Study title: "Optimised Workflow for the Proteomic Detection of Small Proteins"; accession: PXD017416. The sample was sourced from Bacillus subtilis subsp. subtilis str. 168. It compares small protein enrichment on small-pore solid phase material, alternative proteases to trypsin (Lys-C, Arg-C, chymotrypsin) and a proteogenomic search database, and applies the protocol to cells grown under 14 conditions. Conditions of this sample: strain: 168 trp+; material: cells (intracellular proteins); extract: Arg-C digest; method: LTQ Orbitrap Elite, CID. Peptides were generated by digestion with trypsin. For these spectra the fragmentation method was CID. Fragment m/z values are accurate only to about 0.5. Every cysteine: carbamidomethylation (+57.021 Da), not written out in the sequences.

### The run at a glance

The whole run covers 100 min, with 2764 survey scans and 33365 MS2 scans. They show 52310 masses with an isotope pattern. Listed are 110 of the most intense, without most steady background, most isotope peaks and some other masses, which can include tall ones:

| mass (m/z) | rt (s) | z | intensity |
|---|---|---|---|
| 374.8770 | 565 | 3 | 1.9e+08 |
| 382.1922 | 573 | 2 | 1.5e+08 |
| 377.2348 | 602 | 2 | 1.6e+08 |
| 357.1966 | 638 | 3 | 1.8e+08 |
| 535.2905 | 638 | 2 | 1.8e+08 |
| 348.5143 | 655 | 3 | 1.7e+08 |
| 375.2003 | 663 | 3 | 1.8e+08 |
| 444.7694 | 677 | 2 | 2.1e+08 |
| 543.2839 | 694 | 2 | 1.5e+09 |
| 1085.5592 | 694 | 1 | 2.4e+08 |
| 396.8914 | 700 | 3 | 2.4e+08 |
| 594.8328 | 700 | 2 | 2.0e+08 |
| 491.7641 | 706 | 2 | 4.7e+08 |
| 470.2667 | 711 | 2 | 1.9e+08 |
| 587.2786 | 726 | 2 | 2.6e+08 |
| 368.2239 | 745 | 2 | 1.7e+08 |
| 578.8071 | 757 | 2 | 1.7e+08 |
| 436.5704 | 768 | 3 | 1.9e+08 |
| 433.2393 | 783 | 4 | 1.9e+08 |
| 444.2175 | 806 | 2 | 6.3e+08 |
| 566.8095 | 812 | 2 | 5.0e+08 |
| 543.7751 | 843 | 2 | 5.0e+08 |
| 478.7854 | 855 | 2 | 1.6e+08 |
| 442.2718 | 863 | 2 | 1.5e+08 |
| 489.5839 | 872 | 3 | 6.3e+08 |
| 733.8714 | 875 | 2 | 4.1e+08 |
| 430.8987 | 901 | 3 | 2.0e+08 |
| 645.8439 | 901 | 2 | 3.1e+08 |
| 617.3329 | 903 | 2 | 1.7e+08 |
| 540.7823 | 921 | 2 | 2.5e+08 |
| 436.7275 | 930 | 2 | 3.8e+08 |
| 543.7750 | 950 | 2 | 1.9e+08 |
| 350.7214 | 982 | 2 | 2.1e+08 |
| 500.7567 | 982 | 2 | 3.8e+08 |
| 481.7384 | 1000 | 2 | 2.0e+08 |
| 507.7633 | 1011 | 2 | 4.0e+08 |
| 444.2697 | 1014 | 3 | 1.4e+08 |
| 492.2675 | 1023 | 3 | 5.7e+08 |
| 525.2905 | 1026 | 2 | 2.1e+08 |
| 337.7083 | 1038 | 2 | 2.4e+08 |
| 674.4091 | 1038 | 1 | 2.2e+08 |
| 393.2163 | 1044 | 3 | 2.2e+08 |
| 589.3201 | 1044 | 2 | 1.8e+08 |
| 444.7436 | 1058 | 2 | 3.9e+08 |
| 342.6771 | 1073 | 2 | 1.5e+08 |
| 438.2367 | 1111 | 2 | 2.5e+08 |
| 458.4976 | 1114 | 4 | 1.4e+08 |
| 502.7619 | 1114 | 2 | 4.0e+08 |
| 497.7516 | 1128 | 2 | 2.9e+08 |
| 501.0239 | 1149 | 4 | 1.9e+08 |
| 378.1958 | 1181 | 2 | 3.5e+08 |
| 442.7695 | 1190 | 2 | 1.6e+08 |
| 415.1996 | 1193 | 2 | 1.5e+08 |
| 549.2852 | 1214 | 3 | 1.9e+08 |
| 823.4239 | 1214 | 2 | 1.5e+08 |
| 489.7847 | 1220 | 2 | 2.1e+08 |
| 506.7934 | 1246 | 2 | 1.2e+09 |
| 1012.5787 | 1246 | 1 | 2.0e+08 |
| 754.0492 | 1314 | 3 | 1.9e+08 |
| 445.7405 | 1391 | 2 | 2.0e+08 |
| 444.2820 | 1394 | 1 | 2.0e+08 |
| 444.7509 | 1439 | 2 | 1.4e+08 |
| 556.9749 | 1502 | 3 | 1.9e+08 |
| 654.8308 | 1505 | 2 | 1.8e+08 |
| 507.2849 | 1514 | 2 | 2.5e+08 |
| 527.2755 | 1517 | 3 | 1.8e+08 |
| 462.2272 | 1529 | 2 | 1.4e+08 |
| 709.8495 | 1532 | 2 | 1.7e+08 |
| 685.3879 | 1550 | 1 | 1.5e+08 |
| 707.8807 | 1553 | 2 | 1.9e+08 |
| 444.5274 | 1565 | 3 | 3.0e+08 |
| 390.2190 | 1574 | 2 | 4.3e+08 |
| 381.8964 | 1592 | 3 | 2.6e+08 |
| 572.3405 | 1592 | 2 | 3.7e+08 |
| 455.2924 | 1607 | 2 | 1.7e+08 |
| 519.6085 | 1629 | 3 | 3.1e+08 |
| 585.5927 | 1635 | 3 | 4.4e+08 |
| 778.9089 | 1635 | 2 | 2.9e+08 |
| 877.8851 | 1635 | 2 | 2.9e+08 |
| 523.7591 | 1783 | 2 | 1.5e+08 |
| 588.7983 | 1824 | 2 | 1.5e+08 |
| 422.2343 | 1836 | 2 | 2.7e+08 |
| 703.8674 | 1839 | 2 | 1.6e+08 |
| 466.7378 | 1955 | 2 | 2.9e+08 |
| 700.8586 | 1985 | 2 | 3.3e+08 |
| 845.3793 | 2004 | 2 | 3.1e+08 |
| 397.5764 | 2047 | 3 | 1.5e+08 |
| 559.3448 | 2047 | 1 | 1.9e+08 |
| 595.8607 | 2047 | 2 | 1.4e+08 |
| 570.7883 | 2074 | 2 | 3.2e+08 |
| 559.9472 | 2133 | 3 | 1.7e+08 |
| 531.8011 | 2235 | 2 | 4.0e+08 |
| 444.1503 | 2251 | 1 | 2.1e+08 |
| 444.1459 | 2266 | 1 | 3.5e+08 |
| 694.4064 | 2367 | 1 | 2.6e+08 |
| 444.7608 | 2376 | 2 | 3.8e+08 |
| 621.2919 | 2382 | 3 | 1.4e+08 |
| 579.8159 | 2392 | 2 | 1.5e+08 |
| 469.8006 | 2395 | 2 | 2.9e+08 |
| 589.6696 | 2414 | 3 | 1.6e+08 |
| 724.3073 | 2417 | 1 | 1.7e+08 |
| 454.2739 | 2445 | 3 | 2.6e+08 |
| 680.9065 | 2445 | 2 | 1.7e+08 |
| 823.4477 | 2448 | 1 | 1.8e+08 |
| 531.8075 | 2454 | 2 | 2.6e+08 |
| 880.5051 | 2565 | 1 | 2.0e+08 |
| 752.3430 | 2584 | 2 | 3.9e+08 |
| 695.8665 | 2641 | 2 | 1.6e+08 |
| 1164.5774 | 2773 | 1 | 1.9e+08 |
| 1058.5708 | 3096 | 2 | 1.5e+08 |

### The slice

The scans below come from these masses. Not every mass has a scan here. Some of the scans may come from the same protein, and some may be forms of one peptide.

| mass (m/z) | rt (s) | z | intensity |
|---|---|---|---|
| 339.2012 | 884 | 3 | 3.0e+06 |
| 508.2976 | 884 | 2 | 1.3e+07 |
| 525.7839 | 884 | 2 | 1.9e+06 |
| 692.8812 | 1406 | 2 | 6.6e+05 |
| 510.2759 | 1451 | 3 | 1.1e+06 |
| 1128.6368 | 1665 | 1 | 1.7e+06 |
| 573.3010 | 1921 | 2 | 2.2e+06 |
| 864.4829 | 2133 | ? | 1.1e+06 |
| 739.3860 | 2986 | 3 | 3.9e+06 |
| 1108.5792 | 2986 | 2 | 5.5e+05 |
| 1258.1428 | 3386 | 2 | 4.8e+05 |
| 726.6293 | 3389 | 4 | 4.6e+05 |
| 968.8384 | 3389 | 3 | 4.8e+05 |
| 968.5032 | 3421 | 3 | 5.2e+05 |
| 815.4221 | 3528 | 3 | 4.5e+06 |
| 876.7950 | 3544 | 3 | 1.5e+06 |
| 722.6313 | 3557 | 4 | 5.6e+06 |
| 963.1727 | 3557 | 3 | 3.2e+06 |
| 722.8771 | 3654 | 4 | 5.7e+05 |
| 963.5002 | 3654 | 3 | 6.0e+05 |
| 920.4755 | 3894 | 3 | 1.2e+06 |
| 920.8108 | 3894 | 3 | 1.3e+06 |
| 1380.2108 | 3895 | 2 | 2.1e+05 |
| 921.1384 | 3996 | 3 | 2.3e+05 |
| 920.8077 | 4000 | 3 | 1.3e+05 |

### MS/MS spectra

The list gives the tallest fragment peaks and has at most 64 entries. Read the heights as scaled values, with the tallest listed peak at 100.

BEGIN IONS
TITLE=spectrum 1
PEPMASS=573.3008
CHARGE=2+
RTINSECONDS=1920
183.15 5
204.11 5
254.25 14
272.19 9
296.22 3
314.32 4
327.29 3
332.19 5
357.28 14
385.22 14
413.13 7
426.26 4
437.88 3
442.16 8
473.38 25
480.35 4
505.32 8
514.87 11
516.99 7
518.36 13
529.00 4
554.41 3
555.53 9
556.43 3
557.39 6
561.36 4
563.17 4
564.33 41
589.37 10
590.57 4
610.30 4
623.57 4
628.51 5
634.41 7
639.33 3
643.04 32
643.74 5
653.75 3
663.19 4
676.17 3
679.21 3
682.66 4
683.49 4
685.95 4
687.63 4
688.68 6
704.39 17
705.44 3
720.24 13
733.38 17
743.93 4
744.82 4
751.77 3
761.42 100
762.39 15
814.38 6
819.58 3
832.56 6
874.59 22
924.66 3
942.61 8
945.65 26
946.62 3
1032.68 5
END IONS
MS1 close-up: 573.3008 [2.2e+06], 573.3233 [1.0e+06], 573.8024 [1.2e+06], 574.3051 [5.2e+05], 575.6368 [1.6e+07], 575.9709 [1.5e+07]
Peaks accounted for:
y2 +GK	204.11
y3 +Q	332.19
y4 +W	518.36
y5 +A	589.37
y6 +D	704.39
y7 +G	761.42
y8 +L	874.59
y9 +A	945.65
y9++	473.38
y10 +S	1032.68
b3 +LSA	272.19
b4 +L	385.22
b6 +GD	557.39
b7 +A	628.51
b8 +W	814.38
b9 +Q	942.61
y3-H2O	314.32
b2-H2O	183.15
b3-H2O	254.25
b7-H2O	610.30
b9-H2O	924.66
a4	357.28
precursor-H2O++	564.33
y5 M+1	590.57
y6 M+1	705.44
y7 M+1	762.39
y9 M+1	946.62
Peptide: LSALGDAWQGK
Match confidence: very strong
Competing matches: none in contention

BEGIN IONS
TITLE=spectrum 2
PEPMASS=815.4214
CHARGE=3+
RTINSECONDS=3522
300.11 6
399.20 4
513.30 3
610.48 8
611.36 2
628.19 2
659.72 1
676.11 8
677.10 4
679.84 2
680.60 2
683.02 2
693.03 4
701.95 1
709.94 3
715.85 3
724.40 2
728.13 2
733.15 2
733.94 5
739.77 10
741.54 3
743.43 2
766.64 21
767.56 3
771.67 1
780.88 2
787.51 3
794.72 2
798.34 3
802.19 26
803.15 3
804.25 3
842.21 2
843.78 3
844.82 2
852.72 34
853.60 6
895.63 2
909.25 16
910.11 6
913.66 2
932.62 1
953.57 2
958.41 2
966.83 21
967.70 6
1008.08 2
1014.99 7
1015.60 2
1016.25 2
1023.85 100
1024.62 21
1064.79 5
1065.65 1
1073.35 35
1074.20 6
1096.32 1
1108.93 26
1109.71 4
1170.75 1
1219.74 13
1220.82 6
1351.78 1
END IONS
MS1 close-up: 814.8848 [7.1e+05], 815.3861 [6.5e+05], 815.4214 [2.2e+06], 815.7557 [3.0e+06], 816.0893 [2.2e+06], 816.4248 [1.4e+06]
Peaks accounted for:
y13++	693.03
y14++ +F	766.64
y15++ +A	802.19
y16++ +T	852.72
y17++ +L	909.25
y18++ +D	966.83
y19++ +N	1023.85
y20++ +V	1073.35
y20+++	715.85
y21++ +A	1108.93
y21+++	739.77
b3 +DLA	300.11
b4 +V	399.20
b5 +N	513.30
b7 +DL	741.54
b9 +TA	913.66
b7-NH3	724.40
Peptide: DLAVNDLTAFNQLADAAKAQLNK
Match confidence: very strong
Competing matches: none in contention

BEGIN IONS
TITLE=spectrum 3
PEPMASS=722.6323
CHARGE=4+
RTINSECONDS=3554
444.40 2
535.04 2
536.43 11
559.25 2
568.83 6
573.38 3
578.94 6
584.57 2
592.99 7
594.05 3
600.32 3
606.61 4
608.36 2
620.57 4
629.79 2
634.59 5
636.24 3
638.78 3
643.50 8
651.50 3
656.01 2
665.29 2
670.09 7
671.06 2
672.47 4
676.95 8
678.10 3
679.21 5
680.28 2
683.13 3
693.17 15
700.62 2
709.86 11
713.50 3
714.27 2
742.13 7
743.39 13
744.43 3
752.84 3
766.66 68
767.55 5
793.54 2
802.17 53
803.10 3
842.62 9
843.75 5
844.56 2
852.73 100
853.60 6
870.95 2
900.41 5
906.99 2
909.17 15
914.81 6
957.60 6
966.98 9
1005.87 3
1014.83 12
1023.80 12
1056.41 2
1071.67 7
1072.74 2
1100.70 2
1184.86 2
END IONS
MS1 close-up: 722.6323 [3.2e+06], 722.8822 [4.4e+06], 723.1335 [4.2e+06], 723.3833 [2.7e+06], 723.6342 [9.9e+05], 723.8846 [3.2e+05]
Against scan 2, the neutral mass is about 443.26 Da heavier. Recurring here: scan 2's y13++, y14++, y15++, y16++, y17++, y18++ and y19++. Shifted by that mass: scan 2's b4 to 842.62 (b8 here).
Peaks accounted for:
y5	573.38
y13++	693.17
y14++ +F	766.66
y15++ +A	802.17
y16++ +T	852.73
y17++ +L	909.17
y18++ +D	966.98
y19++ +N	1023.80
b4	444.40
b5 +D	559.25
b6 +L	672.47
b8 +AV	842.62
b10 +ND	1071.67
b10++	536.43
y20-H2O+++	709.86
b7 or b14-H2O++	743.39
y19-H2O++ or b19-NH3++	1014.83
b8 M+1	843.75
b10 M+1	1072.74
Peptide: KMLADLAVNDLTAFNQLADAAKAQLNK
Match confidence: very strong
Competing matches: none in contention

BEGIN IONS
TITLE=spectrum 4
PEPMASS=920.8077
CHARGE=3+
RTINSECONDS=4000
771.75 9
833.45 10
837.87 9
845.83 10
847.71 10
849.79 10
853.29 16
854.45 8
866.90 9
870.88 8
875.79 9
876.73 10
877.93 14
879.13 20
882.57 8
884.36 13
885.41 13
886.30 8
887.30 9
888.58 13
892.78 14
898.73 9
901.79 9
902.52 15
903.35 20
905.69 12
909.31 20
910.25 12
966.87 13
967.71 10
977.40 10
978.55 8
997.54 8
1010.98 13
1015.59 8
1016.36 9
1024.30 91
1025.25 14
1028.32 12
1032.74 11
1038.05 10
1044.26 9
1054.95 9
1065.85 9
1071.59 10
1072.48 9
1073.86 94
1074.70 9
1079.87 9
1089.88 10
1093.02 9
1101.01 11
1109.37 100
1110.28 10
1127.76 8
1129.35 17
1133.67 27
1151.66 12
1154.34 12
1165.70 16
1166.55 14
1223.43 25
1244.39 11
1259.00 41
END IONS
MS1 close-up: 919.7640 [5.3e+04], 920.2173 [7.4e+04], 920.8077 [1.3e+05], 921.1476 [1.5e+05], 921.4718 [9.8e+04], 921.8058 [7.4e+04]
Peaks accounted for:
y19++	1024.30
y20++ +V	1073.86
y21++ +A	1109.37
y22++ +L	1165.70
y23++ +D	1223.43
y24++ +A	1259.00
Peptide: MLADLAVNDLTAFNQ[Deamidated]LADAAKAQLNK
Match confidence: very weak
Competing matches: MLADLAVNDLTAFN[Deamidated]QLADAAKAQLNK (very weak); MLADLAVNDLTAFNQLADAAKAQ[Deamidated]LNK (very weak); MLADLAVNDLTAFNQLADAAKAQLN[Deamidated]K (very weak)

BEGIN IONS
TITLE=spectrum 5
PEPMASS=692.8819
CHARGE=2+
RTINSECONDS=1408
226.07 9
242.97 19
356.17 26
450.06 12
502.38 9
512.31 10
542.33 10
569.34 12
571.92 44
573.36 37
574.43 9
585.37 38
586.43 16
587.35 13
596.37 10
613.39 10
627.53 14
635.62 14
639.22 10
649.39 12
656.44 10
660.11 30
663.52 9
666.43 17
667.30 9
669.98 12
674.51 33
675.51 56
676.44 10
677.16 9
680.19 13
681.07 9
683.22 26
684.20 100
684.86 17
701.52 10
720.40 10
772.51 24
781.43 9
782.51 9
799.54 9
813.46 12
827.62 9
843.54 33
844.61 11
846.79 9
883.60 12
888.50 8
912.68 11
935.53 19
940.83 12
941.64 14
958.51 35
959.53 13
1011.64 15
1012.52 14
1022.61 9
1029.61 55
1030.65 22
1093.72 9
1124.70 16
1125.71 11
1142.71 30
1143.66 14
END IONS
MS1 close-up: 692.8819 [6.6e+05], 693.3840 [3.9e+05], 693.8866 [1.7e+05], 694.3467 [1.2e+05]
Peaks accounted for:
y4	502.38
y5 +A	573.36
y6 +K	701.52
y7 +A	772.51
y8 +A	843.54
y9 +D	958.51
y10 +A	1029.61
y11 +L	1142.71
y11++	571.92
b3 +NQL	356.17
b5 +AD	542.33
b6 +A	613.39
b9 +AKA	883.60
b10 +Q	1011.64
b11 +L	1124.70
b2-NH3	226.07
b6-NH3	596.37
b7-H2O	666.43
precursor-H2O++	684.20
y5 M+1	574.43
y8 M+1	844.61
y9 M+1	959.53
y10 M+1	1030.65
b11 M+1	1125.71
y11 M+1	1143.66
Peptide: NQLADAAKAQLNK
Match confidence: very strong
Competing matches: none in contention

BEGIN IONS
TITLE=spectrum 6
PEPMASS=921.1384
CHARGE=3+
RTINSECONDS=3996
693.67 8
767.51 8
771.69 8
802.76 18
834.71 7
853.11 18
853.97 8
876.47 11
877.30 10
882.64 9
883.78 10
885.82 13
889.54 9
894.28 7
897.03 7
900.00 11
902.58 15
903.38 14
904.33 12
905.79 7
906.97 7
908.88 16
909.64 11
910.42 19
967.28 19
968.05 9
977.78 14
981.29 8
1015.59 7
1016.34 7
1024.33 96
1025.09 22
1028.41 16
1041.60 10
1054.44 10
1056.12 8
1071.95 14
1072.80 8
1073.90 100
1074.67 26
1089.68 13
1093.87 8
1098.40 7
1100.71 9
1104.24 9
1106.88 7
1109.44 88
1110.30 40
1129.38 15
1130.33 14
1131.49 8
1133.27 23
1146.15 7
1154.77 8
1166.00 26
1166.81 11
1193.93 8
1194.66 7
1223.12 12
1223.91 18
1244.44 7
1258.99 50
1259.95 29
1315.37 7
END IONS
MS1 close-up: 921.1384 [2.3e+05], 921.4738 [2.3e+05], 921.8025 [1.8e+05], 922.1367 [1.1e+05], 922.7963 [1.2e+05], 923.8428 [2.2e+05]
Peaks accounted for:
y14++	767.51
y19++	1024.33
y20++ +V	1073.90
y21++ +A	1109.44
y22++ +L	1166.00
y23++ +D	1223.91
y24++ +A	1258.99
b17++	902.58
b23++	1194.66
y19-H2O++	1015.59
Peptide: MLADLAVNDLTAFN[Deamidated]Q[Deamidated]LADAAKAQLNK
Match confidence: very weak
Competing matches: MLADLAVNDLTAFNQLADAAKAQ[Deamidated]LN[Deamidated]K (very weak); MLADLAVNDLTAFNQ[Deamidated]LADAAKAQ[Deamidated]LNK (very weak); MLADLAVNDLTAFN[Deamidated]QLADAAKAQ[Deamidated]LNK (very weak)

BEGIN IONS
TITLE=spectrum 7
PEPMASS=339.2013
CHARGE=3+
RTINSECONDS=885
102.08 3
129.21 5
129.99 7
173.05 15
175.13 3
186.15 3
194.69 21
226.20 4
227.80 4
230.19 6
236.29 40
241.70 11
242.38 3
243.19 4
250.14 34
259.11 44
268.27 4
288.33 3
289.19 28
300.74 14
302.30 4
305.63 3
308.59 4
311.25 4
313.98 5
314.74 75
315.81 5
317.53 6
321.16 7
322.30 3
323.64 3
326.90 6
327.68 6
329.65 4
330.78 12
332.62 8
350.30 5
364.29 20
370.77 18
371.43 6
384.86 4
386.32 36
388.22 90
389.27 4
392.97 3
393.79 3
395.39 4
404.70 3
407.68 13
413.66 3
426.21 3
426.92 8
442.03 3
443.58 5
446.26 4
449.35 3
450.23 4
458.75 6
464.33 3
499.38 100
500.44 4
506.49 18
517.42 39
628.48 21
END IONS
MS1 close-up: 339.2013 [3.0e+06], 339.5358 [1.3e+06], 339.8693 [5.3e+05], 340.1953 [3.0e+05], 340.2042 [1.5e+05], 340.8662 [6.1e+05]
Peaks accounted for:
y1 +R	175.13
y2 +N	289.19
y3 +V	388.22
y3++	194.69
y4 +E	517.42
y4++	259.11
b2 +KL	242.38
b4 +SG	386.32
b5 +I	499.38
b5++	250.14
b6 +E	628.48
b6++	314.74
b7++ +V	364.29
y3 M+1	389.27
b5 M+1	500.44
Peptide: KLSGIEVNR
Match confidence: very strong
Competing matches: none in contention

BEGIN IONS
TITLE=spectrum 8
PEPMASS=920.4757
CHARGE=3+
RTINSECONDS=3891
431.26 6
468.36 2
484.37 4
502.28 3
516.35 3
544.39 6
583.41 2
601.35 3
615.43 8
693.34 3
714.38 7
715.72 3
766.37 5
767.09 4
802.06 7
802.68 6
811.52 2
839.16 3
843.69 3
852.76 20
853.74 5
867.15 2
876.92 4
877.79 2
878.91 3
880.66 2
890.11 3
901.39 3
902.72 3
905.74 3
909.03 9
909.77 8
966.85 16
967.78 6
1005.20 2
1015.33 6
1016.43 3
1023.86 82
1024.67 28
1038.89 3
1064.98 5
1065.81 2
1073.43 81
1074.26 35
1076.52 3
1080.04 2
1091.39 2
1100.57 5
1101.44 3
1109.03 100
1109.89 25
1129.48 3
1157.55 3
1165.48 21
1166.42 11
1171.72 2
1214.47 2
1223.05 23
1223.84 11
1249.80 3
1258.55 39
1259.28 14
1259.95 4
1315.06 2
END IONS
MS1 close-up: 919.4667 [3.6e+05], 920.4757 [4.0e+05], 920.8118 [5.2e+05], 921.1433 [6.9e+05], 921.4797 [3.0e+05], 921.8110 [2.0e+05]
Against scan 3, the neutral mass is about 128.09 Da lighter. Shared peaks include scan 3's y15++, y16++, y17++, y18++ and y19++. Shifted by that mass: that scan's b5 to 431.26 (b4 here), b6 to 544.39 (b5 here), b8 to 714.38 (b7 here).
Peaks accounted for:
y4	502.28
y15++	802.06
y16++ +T	852.76
y17++ +L	909.03
y18++ +D	966.85
y19++ +N	1023.86
y20++ +V	1073.43
y21++ +A	1109.03
y22++ +L	1165.48
y23++ +D	1223.05
y24++ +A	1258.55
b4	431.26
b5 +L	544.39
b6 +A	615.43
b7 +V	714.38
b11	1157.55
y4-H2O	484.37
b8-NH3	811.52
Peptide: MLADLAVNDLTAFNQLADAAKAQLNK
Match confidence: very strong
Competing matches: none in contention

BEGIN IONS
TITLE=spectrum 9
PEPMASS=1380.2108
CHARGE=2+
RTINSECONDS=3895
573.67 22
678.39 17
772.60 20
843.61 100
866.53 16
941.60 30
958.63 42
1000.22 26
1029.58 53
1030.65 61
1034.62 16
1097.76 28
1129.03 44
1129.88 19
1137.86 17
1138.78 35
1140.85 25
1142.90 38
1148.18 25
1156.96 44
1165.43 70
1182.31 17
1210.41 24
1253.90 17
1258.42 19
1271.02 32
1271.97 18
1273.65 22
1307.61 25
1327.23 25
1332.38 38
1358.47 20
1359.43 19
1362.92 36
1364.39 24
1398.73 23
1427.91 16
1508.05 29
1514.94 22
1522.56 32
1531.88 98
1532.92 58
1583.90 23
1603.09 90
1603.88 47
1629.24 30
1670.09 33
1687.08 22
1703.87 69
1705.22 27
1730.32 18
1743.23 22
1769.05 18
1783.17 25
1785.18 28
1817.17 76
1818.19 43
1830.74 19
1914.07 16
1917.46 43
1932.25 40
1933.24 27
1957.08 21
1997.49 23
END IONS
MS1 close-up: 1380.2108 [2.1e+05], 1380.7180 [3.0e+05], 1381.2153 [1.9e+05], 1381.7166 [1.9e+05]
Against scan 5, the neutral mass is about 1374.66 Da heavier. Recurring here: that scan's y5, y7, y8, y9, y10 and y11.
Peaks accounted for:
y5	573.67
y7 +AK	772.60
y8 +A	843.61
y9 +D	958.63
y10 +A	1029.58
y11 +L	1142.90
y12 +Q	1271.02
y14 +FN	1531.88
y15 +A	1603.09
y16 +T	1703.87
y17 +L	1817.17
y18 +D	1932.25
y22++	1165.43
y24++ +AD	1258.42
y12-NH3	1253.90
y14-NH3	1514.94
y16-NH3	1687.08
y18-H2O	1914.07
b11-NH3	1140.85
y12 M+1	1271.97
y14 M+1	1532.92
y17 M+1	1818.19
y18 M+1	1933.24
Peptide: MLADLAVNDLTAFNQLADAAKAQLNK
Match confidence: very strong
Competing matches: none in contention

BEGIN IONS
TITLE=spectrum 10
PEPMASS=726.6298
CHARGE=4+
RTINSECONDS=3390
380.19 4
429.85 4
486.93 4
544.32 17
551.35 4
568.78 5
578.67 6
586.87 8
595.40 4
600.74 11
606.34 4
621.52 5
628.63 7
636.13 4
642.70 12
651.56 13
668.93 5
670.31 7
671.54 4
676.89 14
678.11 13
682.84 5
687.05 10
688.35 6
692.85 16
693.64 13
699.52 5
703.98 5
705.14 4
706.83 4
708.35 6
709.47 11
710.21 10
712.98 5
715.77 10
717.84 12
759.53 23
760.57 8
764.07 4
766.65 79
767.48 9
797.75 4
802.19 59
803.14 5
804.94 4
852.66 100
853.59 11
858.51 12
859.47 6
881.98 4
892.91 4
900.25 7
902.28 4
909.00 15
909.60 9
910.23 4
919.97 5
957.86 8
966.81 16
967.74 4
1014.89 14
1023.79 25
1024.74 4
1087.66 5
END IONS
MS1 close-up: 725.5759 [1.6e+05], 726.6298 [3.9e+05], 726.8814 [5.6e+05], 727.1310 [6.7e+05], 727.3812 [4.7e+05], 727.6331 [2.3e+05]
Against scan 3, the neutral mass is about 15.99 Da heavier. Shared peaks include scan 3's y13++, y14++, y15++, y16++, y17++, y18++ and y19++. Shifted by that mass, divided by the ion's charge: scan 3's b6 to 688.35, b8 to 858.51, b10 to 1087.66, b10++ to 544.32.
Peaks accounted for:
y13++	692.85
y14++ +F	766.65
y15++ +A	802.19
y16++ +T	852.66
y17++ +L	909.00
y18++ +D	966.81
y19++ +N	1023.79
y20+++ +V	715.77
b6	688.35
b7 +A	759.53
b8 +V	858.51
b10 +ND	1087.66
b10++	544.32
b12++ +LT	651.56
b13++ +A	687.05
b8 M+1	859.47
Peptide: KM[Oxidation]LADLAVNDLTAFNQLADAAKAQLNK
Match confidence: strong
Competing matches: none in contention

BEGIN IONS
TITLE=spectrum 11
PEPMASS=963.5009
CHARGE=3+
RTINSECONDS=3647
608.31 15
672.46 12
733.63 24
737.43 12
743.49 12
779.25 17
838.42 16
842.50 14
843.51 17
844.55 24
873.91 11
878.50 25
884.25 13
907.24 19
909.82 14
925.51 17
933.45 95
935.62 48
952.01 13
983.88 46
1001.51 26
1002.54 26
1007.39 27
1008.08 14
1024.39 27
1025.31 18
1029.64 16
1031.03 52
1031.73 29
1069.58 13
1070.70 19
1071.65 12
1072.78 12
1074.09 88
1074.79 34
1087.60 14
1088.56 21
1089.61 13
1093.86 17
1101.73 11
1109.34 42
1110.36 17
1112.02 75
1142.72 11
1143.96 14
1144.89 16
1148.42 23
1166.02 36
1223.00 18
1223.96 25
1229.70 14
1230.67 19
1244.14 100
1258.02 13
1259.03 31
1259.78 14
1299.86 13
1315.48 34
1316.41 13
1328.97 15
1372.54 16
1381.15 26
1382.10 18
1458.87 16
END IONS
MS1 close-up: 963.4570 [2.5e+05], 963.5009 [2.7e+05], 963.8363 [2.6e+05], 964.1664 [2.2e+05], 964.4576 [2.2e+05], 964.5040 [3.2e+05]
Peaks accounted for:
y8	843.51
y10 +AD	1029.64
y11 +L	1142.72
y17++	909.82
y19++ +ND	1024.39
y21++ +AV	1109.34
y22++ +L	1166.02
y23++ +D	1223.00
y24++ +A	1259.03
y25++ +L	1315.48
b6	672.46
b7 +A	743.49
b8 +V	842.50
b16++	873.91
Peptide: KMLADLAVNDLTAFNQ[Deamidated]LADAAKAQLNK
Match confidence: weak
Competing matches: KMLADLAVNDLTAFN[Deamidated]QLADAAKAQLNK (very weak); KMLADLAVN[Deamidated]DLTAFNQLADAAKAQLNK (very weak)

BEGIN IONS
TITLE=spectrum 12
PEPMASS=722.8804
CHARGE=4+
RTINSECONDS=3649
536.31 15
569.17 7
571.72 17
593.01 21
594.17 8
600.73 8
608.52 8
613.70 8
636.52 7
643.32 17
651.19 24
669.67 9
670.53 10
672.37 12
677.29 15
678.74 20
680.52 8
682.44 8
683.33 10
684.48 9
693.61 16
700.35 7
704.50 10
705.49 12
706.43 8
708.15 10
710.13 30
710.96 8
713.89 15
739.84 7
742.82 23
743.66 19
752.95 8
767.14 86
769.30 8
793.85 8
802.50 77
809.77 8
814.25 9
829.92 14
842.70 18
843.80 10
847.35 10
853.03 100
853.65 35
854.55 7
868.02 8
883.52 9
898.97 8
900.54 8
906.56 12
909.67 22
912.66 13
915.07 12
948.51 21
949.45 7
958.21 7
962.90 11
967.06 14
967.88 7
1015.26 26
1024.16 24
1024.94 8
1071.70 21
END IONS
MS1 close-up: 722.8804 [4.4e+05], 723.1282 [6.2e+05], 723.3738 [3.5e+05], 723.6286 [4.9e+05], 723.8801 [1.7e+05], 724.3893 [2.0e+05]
Peaks accounted for:
y12++	636.52
y13++ +N	693.61
y14++ +F	767.14
y15++ +A	802.50
y16++ +T	853.03
y17++ +L	909.67
b8	842.70
b10 +ND	1071.70
b11++ +L	593.01
b15++	809.77
Peptide: KMLADLAVNDLTAFNQ[Deamidated]LADAAKAQLNK
Match confidence: weak
Competing matches: KMLADLAVNDLTAFN[Deamidated]QLADAAKAQLNK (weak)

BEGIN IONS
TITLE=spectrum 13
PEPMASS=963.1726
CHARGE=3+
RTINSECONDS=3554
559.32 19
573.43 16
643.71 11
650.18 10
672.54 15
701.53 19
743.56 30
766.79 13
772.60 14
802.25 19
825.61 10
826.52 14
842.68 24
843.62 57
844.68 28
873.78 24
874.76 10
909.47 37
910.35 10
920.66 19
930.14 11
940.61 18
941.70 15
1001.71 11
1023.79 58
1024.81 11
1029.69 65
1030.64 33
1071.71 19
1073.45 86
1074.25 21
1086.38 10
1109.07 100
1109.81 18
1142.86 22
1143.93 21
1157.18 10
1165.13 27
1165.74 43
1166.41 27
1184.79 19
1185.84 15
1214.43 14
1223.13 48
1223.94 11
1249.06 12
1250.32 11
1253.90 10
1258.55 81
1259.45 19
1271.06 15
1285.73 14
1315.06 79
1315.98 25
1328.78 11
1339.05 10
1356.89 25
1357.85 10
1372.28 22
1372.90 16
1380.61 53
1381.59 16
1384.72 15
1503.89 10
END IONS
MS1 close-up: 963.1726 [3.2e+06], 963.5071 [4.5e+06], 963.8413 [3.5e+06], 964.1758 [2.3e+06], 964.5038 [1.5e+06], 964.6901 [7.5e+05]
The same neutral mass as scan 3, at another charge and at about the same time. Shared peaks include scan 3's b6, b8, b10, y5, y14++, y15++, y17++ and y19++.
Peaks accounted for:
y5	573.43
y6 +K	701.53
y7 +A	772.60
y8 +A	843.62
y10 +AD	1029.69
y11 +L	1142.86
y14++ +FNQ	766.79
y15++ +A	802.25
y17++ +LT	909.47
y19++ +ND	1023.79
y20++ +V	1073.45
y21++ +A	1109.07
y22++ +L	1165.13
y23++ +D	1223.13
y24++ +A	1258.55
y25++ +L	1315.06
y26++ +M	1380.61
b6	672.54
b7 +A	743.56
b8 +V	842.68
b10 +ND	1071.71
b11 +L	1184.79
b12 +T	1285.73
b12++	643.71
b13 +A	1356.89
b14 +F	1503.89
b16++ +NQ	873.78
b17++ +L	930.14
y9-H2O	940.61
b8-NH3 or y8-H2O	825.61
y8 M+1	844.68
y10 M+1	1030.64
b11 M+1	1185.84
b13 M+1	1357.85
Peptide: KMLADLAVNDLTAFNQLADAAKAQLNK
Match confidence: very strong
Competing matches: none in contention

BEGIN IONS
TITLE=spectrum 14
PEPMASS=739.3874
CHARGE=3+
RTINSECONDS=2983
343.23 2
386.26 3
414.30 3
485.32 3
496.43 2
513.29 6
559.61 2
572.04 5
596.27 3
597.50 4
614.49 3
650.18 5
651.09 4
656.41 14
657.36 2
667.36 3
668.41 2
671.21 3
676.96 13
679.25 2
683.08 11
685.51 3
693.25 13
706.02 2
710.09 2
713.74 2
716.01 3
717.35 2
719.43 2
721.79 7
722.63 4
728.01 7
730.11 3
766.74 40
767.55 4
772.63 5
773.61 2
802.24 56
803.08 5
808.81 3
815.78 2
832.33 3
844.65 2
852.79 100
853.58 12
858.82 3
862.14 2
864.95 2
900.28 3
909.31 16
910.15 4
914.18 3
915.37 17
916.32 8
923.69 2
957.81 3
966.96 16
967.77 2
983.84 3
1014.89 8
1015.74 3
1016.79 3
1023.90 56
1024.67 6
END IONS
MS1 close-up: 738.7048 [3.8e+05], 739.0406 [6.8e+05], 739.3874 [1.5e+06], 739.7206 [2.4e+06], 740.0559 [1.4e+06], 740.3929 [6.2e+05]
Compared with scan 2, this peptide measures about 228.10 Da lighter. Recurring here: scan 2's y13++, y14++, y15++, y16++, y17++, y18++ and y19++. Moved by the same mass: that scan's b7 to 513.29 (b5 here).
Peaks accounted for:
y13++	693.25
y14++ +F	766.74
y15++ +A	802.24
y16++ +T	852.79
y17++ +L	909.31
y18++ +D	966.96
y19++ +N	1023.90
y19+++	683.08
b5	513.29
b8 +TAF	832.33
y19-H2O+++	676.96
b7-H2O	667.36
Peptide: AVNDLTAFNQLADAAKAQLNK
Match confidence: strong
Competing matches: none in contention

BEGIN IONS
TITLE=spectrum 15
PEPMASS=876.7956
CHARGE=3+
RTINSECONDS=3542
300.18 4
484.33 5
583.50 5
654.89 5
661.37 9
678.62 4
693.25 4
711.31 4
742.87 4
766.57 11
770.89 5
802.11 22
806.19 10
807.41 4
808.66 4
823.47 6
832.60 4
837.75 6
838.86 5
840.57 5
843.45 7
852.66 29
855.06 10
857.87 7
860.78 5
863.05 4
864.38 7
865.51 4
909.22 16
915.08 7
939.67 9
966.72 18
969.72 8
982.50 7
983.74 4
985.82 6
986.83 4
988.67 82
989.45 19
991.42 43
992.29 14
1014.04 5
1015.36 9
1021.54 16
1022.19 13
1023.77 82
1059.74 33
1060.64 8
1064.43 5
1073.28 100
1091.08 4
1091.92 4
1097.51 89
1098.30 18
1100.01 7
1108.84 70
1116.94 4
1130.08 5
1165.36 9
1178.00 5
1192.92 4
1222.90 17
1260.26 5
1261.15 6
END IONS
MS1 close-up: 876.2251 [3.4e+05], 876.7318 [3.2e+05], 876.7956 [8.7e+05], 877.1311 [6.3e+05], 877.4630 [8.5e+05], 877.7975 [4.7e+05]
Compared with scan 8, the neutral mass is about 131.04 Da lighter. Recurring here: that scan's y16++, y17++, y18++, y19++, y20++, y21++, y22++ and y23++. Moved by the same mass: scan 8's b4 to 300.18 (b3 here), b7 to 583.50 (b6 here).
Peaks accounted for:
y14++	766.57
y15++ +A	802.11
y16++ +T	852.66
y17++ +L	909.22
y18++ +D	966.72
y19++ +N	1023.77
y20++ +V	1073.28
y21++ +A	1108.84
y22++ +L	1165.36
y23++ +D	1222.90
b3 +LAD	300.18
b6 +LAV	583.50
b11	1097.51
Peptide: LADLAVNDLTAFNQLADAAKAQLNK
Match confidence: very strong
Competing matches: none in contention

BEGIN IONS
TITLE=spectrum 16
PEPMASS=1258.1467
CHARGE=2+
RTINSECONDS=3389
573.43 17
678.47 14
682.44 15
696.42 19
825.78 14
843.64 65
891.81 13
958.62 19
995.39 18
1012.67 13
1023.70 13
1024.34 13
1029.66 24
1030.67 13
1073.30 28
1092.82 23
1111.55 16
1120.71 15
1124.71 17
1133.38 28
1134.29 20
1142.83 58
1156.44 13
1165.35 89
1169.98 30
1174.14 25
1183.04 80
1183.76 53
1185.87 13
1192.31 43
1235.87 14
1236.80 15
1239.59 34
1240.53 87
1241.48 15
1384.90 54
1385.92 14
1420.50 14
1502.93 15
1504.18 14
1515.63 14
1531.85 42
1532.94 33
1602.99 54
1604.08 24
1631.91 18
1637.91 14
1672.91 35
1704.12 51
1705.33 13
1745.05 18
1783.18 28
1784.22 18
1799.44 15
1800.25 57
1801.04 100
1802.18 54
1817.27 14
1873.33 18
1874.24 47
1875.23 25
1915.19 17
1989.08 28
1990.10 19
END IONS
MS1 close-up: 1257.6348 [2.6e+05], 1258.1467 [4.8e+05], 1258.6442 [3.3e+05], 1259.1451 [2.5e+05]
Against scan 15, this peptide measures about 113.09 Da lighter. Recurring here: scan 15's y19++, y20++ and y22++.
Peaks accounted for:
y5	573.43
y8 +AAK	843.64
y9 +D	958.62
y10 +A	1029.66
y11 +L	1142.83
y13 +NQ	1384.90
y14 +F	1531.85
y15 +A	1602.99
y16 +T	1704.12
y19++ +NDL	1023.70
y20++ +V	1073.30
y22++ +LA	1165.35
b16	1672.91
y10-NH3	1012.67
y11-H2O	1124.71
y22-H2O++	1156.44
b7-NH3	682.44
y18-NH3 or a19	1915.19
y10 M+1	1030.67
y13 M+1	1385.92
y14 M+1	1532.94
y15 M+1	1604.08
Peptide: ADLAVNDLTAFNQLADAAKAQLNK
Match confidence: very strong
Competing matches: none in contention

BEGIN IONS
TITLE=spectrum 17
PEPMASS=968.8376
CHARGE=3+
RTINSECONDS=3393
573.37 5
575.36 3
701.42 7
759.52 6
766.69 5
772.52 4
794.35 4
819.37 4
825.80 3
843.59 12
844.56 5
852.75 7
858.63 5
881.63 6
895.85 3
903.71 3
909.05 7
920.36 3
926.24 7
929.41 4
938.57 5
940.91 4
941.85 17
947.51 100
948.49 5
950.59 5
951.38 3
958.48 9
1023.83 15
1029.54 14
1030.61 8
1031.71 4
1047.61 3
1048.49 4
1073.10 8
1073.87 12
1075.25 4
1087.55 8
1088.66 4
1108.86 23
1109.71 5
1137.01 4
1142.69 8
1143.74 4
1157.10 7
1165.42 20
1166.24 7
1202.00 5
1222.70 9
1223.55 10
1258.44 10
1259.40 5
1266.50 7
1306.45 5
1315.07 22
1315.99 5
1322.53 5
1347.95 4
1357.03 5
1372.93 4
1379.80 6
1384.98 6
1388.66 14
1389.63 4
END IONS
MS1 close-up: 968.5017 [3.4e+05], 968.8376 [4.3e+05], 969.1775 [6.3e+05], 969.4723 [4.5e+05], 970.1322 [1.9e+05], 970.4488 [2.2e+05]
Peaks accounted for:
y5	573.37
y6 +K	701.42
y7 +A	772.52
y8 +A	843.59
y9 +D	958.48
y10 +A	1029.54
y11 +L	1142.69
y19++	1023.83
y20++ +V	1073.87
y21++ +A	1108.86
y22++ +L	1165.42
y23++ +D	1223.55
y24++ +A	1258.44
y25++ +L	1315.07
y26++ +M[Oxidation]	1388.66
b5	575.36
b7 +LA	759.52
b10 +VND	1087.55
b17++	938.57
y8 M+1	844.56
y10 M+1	1030.61
b10 M+1	1088.66
y11 M+1	1143.74
Peptide: KM[Oxidation]LADLAVNDLTAFNQ[Deamidated]LADAAKAQLNK
Match confidence: very weak
Competing matches: KM[Oxidation]LADLAVN[Deamidated]DLTAFNQLADAAKAQLNK (very weak); KM[Oxidation]LADLAVNDLTAFN[Deamidated]QLADAAKAQLNK (very weak); KM[Oxidation]LADLAVNDLTAFNQLADAAKAQLNK at M+1 (very weak)

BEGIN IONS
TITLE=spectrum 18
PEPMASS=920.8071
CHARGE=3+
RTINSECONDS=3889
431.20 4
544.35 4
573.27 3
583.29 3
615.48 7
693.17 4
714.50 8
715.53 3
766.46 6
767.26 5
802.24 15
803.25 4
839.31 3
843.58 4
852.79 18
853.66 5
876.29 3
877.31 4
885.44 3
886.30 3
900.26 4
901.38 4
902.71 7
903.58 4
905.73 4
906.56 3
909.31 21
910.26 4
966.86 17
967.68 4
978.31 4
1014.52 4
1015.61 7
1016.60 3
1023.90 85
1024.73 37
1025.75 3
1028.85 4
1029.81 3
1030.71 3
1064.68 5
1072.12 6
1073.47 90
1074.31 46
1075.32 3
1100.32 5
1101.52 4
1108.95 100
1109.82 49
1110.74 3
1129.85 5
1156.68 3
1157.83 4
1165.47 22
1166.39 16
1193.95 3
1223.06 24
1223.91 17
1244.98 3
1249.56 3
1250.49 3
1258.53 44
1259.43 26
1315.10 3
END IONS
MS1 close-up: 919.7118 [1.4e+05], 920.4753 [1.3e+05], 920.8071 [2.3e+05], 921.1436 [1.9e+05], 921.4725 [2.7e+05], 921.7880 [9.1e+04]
Peaks accounted for:
y5	573.27
y8 +AAK	843.58
y15++	802.24
y16++ +T	852.79
y17++ +L	909.31
y18++ +D	966.86
y19++ +N	1023.90
y20++ +V	1073.47
y21++ +A	1108.95
y22++ +L	1165.47
y23++ +D	1223.06
y24++ +A	1258.53
b4	431.20
b5 +L	544.35
b7 +AV	714.50
b7 M+1	715.53
Peptide: MLADLAVNDLTAFN[Deamidated]QLADAAKAQLNK
Match confidence: weak
Competing matches: MLADLAVN[Deamidated]DLTAFNQLADAAKAQLNK (very weak); MLADLAVNDLTAFNQ[Deamidated]LADAAKAQLNK (very weak)

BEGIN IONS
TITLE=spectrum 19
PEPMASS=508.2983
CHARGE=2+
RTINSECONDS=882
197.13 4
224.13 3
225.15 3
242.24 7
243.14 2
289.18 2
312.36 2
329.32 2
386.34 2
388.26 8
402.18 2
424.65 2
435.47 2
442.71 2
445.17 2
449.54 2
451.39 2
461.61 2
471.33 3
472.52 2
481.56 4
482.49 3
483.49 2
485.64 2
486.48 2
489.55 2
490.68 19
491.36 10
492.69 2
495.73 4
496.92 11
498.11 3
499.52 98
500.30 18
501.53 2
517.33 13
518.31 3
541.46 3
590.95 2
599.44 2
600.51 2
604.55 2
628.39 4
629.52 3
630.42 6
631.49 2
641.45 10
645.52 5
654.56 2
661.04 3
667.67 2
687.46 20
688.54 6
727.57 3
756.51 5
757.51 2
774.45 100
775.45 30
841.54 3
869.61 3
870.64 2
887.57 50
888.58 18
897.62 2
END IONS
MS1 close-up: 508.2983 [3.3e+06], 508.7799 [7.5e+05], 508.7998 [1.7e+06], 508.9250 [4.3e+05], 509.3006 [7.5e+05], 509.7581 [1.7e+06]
The same neutral mass as scan 7, in a different charge state and at about the same time. Shared peaks include scan 7's b2, b4, b6, y2, y3 and y4.
Peaks accounted for:
y2 +NR	289.18
y3 +V	388.26
y4 +E	517.33
y5 +I	630.42
y6 +G	687.46
y7 +S	774.45
y8 +L	887.57
b2 +KL	242.24
b4 +SG	386.34
b6 +IE	628.39
b7 +V	727.57
b8 +N	841.54
y7-H2O	756.51
y8-H2O	869.61
b2-H2O	224.13
precursor-H2O++	499.52
y4 M+1	518.31
y5 M+1	631.49
y6 M+1	688.54
y7 M+1	775.45
y8-H2O M+1	870.64
y8 M+1	888.58
Peptide: KLSGIEVNR
Match confidence: very strong
Competing matches: none in contention

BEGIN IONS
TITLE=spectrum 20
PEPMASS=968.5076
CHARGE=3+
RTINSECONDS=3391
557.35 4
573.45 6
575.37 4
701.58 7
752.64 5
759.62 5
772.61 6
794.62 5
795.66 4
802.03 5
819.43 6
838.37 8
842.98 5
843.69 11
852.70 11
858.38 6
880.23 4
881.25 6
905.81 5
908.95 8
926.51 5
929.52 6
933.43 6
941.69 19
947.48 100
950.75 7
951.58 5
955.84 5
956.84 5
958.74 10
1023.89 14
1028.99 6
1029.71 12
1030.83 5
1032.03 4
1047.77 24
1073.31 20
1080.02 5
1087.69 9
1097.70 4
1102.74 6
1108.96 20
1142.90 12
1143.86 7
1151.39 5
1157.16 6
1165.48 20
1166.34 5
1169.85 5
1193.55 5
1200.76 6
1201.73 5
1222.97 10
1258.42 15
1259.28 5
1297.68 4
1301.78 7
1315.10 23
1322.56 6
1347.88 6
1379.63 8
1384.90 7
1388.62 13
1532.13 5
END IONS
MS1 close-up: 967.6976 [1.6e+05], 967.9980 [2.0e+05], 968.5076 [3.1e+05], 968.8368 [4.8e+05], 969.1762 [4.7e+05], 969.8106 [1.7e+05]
The same neutral mass as scan 10, in a different charge state and at about the same time. Shared peaks include scan 10's b7, b10, y15++, y16++, y17++ and y19++.
Peaks accounted for:
y5	573.45
y6 +K	701.58
y7 +A	772.61
y8 +A	843.69
y9 +D	958.74
y10 +A	1029.71
y11 +L	1142.90
y13 +NQ	1384.90
y15++ +AF	802.03
y16++ +T	852.70
y17++ +L	908.95
y19++ +ND	1023.89
y20++ +V	1073.31
y21++ +A	1108.96
y22++ +L	1165.48
y23++ +D	1222.97
y24++ +A	1258.42
y25++ +L	1315.10
y26++ +M[Oxidation]	1388.62
b5	575.37
b7 +LA	759.62
b10 +VND	1087.69
b11 +L	1200.76
b12 +T	1301.78
b25++	1322.56
y9-NH3	941.69
y10 M+1	1030.83
y11 M+1	1143.86
Peptide: KM[Oxidation]LADLAVNDLTAFNQLADAAKAQLNK
Match confidence: very strong
Competing matches: none in contention

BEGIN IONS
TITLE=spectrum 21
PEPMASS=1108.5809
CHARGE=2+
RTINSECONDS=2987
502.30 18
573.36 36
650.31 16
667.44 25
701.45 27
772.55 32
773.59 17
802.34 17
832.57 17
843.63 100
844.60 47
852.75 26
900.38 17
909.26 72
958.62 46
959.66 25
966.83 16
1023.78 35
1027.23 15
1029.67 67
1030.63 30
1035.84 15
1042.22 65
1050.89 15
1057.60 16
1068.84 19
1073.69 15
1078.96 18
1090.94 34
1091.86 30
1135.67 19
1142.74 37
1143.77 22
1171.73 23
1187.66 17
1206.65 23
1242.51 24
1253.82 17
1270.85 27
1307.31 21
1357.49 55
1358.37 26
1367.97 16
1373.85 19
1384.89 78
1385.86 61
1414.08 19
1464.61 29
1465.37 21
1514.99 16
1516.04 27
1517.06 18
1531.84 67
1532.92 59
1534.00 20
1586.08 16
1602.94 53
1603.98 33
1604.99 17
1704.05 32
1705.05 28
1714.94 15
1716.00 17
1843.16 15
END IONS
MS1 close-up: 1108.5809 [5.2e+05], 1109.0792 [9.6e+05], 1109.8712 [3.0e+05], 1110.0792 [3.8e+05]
Same neutral mass as scan 14, at another charge and at about the same time. Shared peaks include scan 14's b8, y16++, y17++, y18++ and y19++.
Peaks accounted for:
y4	502.30
y5 +A	573.36
y6 +K	701.45
y7 +A	772.55
y8 +A	843.63
y9 +D	958.62
y10 +A	1029.67
y11 +L	1142.74
y12 +Q	1270.85
y13 +N	1384.89
y14 +F	1531.84
y15 +A	1602.94
y16 +T	1704.05
y16++	852.75
y17++ +L	909.26
y18++ +D	966.83
y19++ +N	1023.78
b8	832.57
b11 +NQL	1187.66
b13 +AD	1373.85
b17	1714.94
b18 +Q	1843.16
b20++ +LN	1035.84
y12-NH3	1253.82
b7-H2O	667.44
b10-NH3	1057.60
y7 M+1	773.59
y8 M+1	844.60
y9 M+1	959.66
y10 M+1	1030.63
y11 M+1	1143.77
y13 M+1	1385.86
y14 M+1	1532.92
y15 M+1	1603.98
y16 M+1	1705.05
b17 M+1	1716.00
Peptide: AVNDLTAFNQLADAAKAQLNK
Match confidence: very strong
Competing matches: none in contention

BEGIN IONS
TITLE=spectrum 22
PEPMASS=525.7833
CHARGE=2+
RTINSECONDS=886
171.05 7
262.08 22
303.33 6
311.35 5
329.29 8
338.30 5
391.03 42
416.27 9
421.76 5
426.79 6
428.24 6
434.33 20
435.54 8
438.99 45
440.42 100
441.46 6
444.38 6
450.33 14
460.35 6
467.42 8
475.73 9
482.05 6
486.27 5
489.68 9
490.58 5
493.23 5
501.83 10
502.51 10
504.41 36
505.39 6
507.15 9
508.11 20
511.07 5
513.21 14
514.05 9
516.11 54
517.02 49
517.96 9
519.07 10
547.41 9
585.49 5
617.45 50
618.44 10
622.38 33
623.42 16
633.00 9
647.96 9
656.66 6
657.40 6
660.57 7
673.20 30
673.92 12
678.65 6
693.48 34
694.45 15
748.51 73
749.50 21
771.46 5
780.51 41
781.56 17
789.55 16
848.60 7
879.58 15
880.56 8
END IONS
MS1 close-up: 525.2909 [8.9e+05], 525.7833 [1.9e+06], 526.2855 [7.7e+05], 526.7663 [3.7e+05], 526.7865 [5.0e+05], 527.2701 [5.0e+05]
Peaks accounted for:
y4	504.41
y5 +L	617.45
y6 +M	748.51
b3 +SSK	303.33
b4 +M	434.33
b5 +L	547.41
b6 +L	660.57
b7 +E	789.55
y4-H2O	486.27
b4-H2O	416.27
b7-H2O	771.46
a8	848.60
y7++ or b8++	438.99
y4 M+1	505.39
y5 M+1	618.44
y6 M+1	749.50
Peptide: SSKMLLESR
Match confidence: very strong
Competing matches: none in contention

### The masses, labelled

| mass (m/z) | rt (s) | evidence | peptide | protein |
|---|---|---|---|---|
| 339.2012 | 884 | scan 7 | KLSGIEVNR | rplT |
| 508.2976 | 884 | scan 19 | KLSGIEVNR | rplT |
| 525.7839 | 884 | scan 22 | SSKMLLESR | yfjA |
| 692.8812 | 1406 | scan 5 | NQLADAAKAQLNK | rplT |
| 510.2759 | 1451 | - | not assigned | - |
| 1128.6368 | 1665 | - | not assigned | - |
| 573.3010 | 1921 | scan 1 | LSALGDAWQGK | yfjA |
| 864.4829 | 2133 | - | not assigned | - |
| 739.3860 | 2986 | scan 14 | AVNDLTAFNQLADAAKAQLNK | rplT |
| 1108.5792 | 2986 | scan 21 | AVNDLTAFNQLADAAKAQLNK | rplT |
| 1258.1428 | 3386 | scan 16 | ADLAVNDLTAFNQLADAAKAQLNK | rplT |
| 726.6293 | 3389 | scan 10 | KM[Oxidation]LADLAVNDLTAFNQLADAAKAQLNK | rplT |
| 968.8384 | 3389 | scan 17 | KM[Oxidation]LADLAVNDLTAFNQ[Deamidated]LADAAKAQLNK (modification uncertain) | rplT |
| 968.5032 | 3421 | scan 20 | KM[Oxidation]LADLAVNDLTAFNQLADAAKAQLNK | rplT |
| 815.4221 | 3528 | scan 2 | DLAVNDLTAFNQLADAAKAQLNK | rplT |
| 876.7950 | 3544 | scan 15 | LADLAVNDLTAFNQLADAAKAQLNK | rplT |
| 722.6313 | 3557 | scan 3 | KMLADLAVNDLTAFNQLADAAKAQLNK | rplT |
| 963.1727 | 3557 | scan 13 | KMLADLAVNDLTAFNQLADAAKAQLNK | rplT |
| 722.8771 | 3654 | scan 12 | KMLADLAVNDLTAFNQ[Deamidated]LADAAKAQLNK (site uncertain) | rplT |
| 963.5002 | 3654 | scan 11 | KMLADLAVNDLTAFNQ[Deamidated]LADAAKAQLNK (site uncertain) | rplT |
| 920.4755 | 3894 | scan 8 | MLADLAVNDLTAFNQLADAAKAQLNK | rplT |
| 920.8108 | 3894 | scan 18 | MLADLAVNDLTAFN[Deamidated]QLADAAKAQLNK (only a guess) | rplT, if the peptide is right |
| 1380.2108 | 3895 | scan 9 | MLADLAVNDLTAFNQLADAAKAQLNK | rplT |
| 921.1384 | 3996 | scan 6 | MLADLAVNDLTAFN[Deamidated]Q[Deamidated]LADAAKAQLNK (only a guess) | rplT, if the peptide is right |
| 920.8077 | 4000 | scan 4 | MLADLAVNDLTAFNQ[Deamidated]LADAAKAQLNK (only a guess) | rplT, if the peptide is right |

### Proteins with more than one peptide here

- Scans 1 and 22: 2 peptides of Uncharacterized protein YfjA (yfjA, O31558). These scans cover residues 22-41 of its 104 residues.
- Scans 2, 3, 5, 7, 8, 9, 10, 11, 12, 13, 14, 15, 16, 17, 19, 20 and 21: 8 peptides of Large ribosomal subunit protein bL20 (rplT, P55873). These scans cover residues 84-119 of its 119 residues. Scans 4, 6 and 18 may belong here too.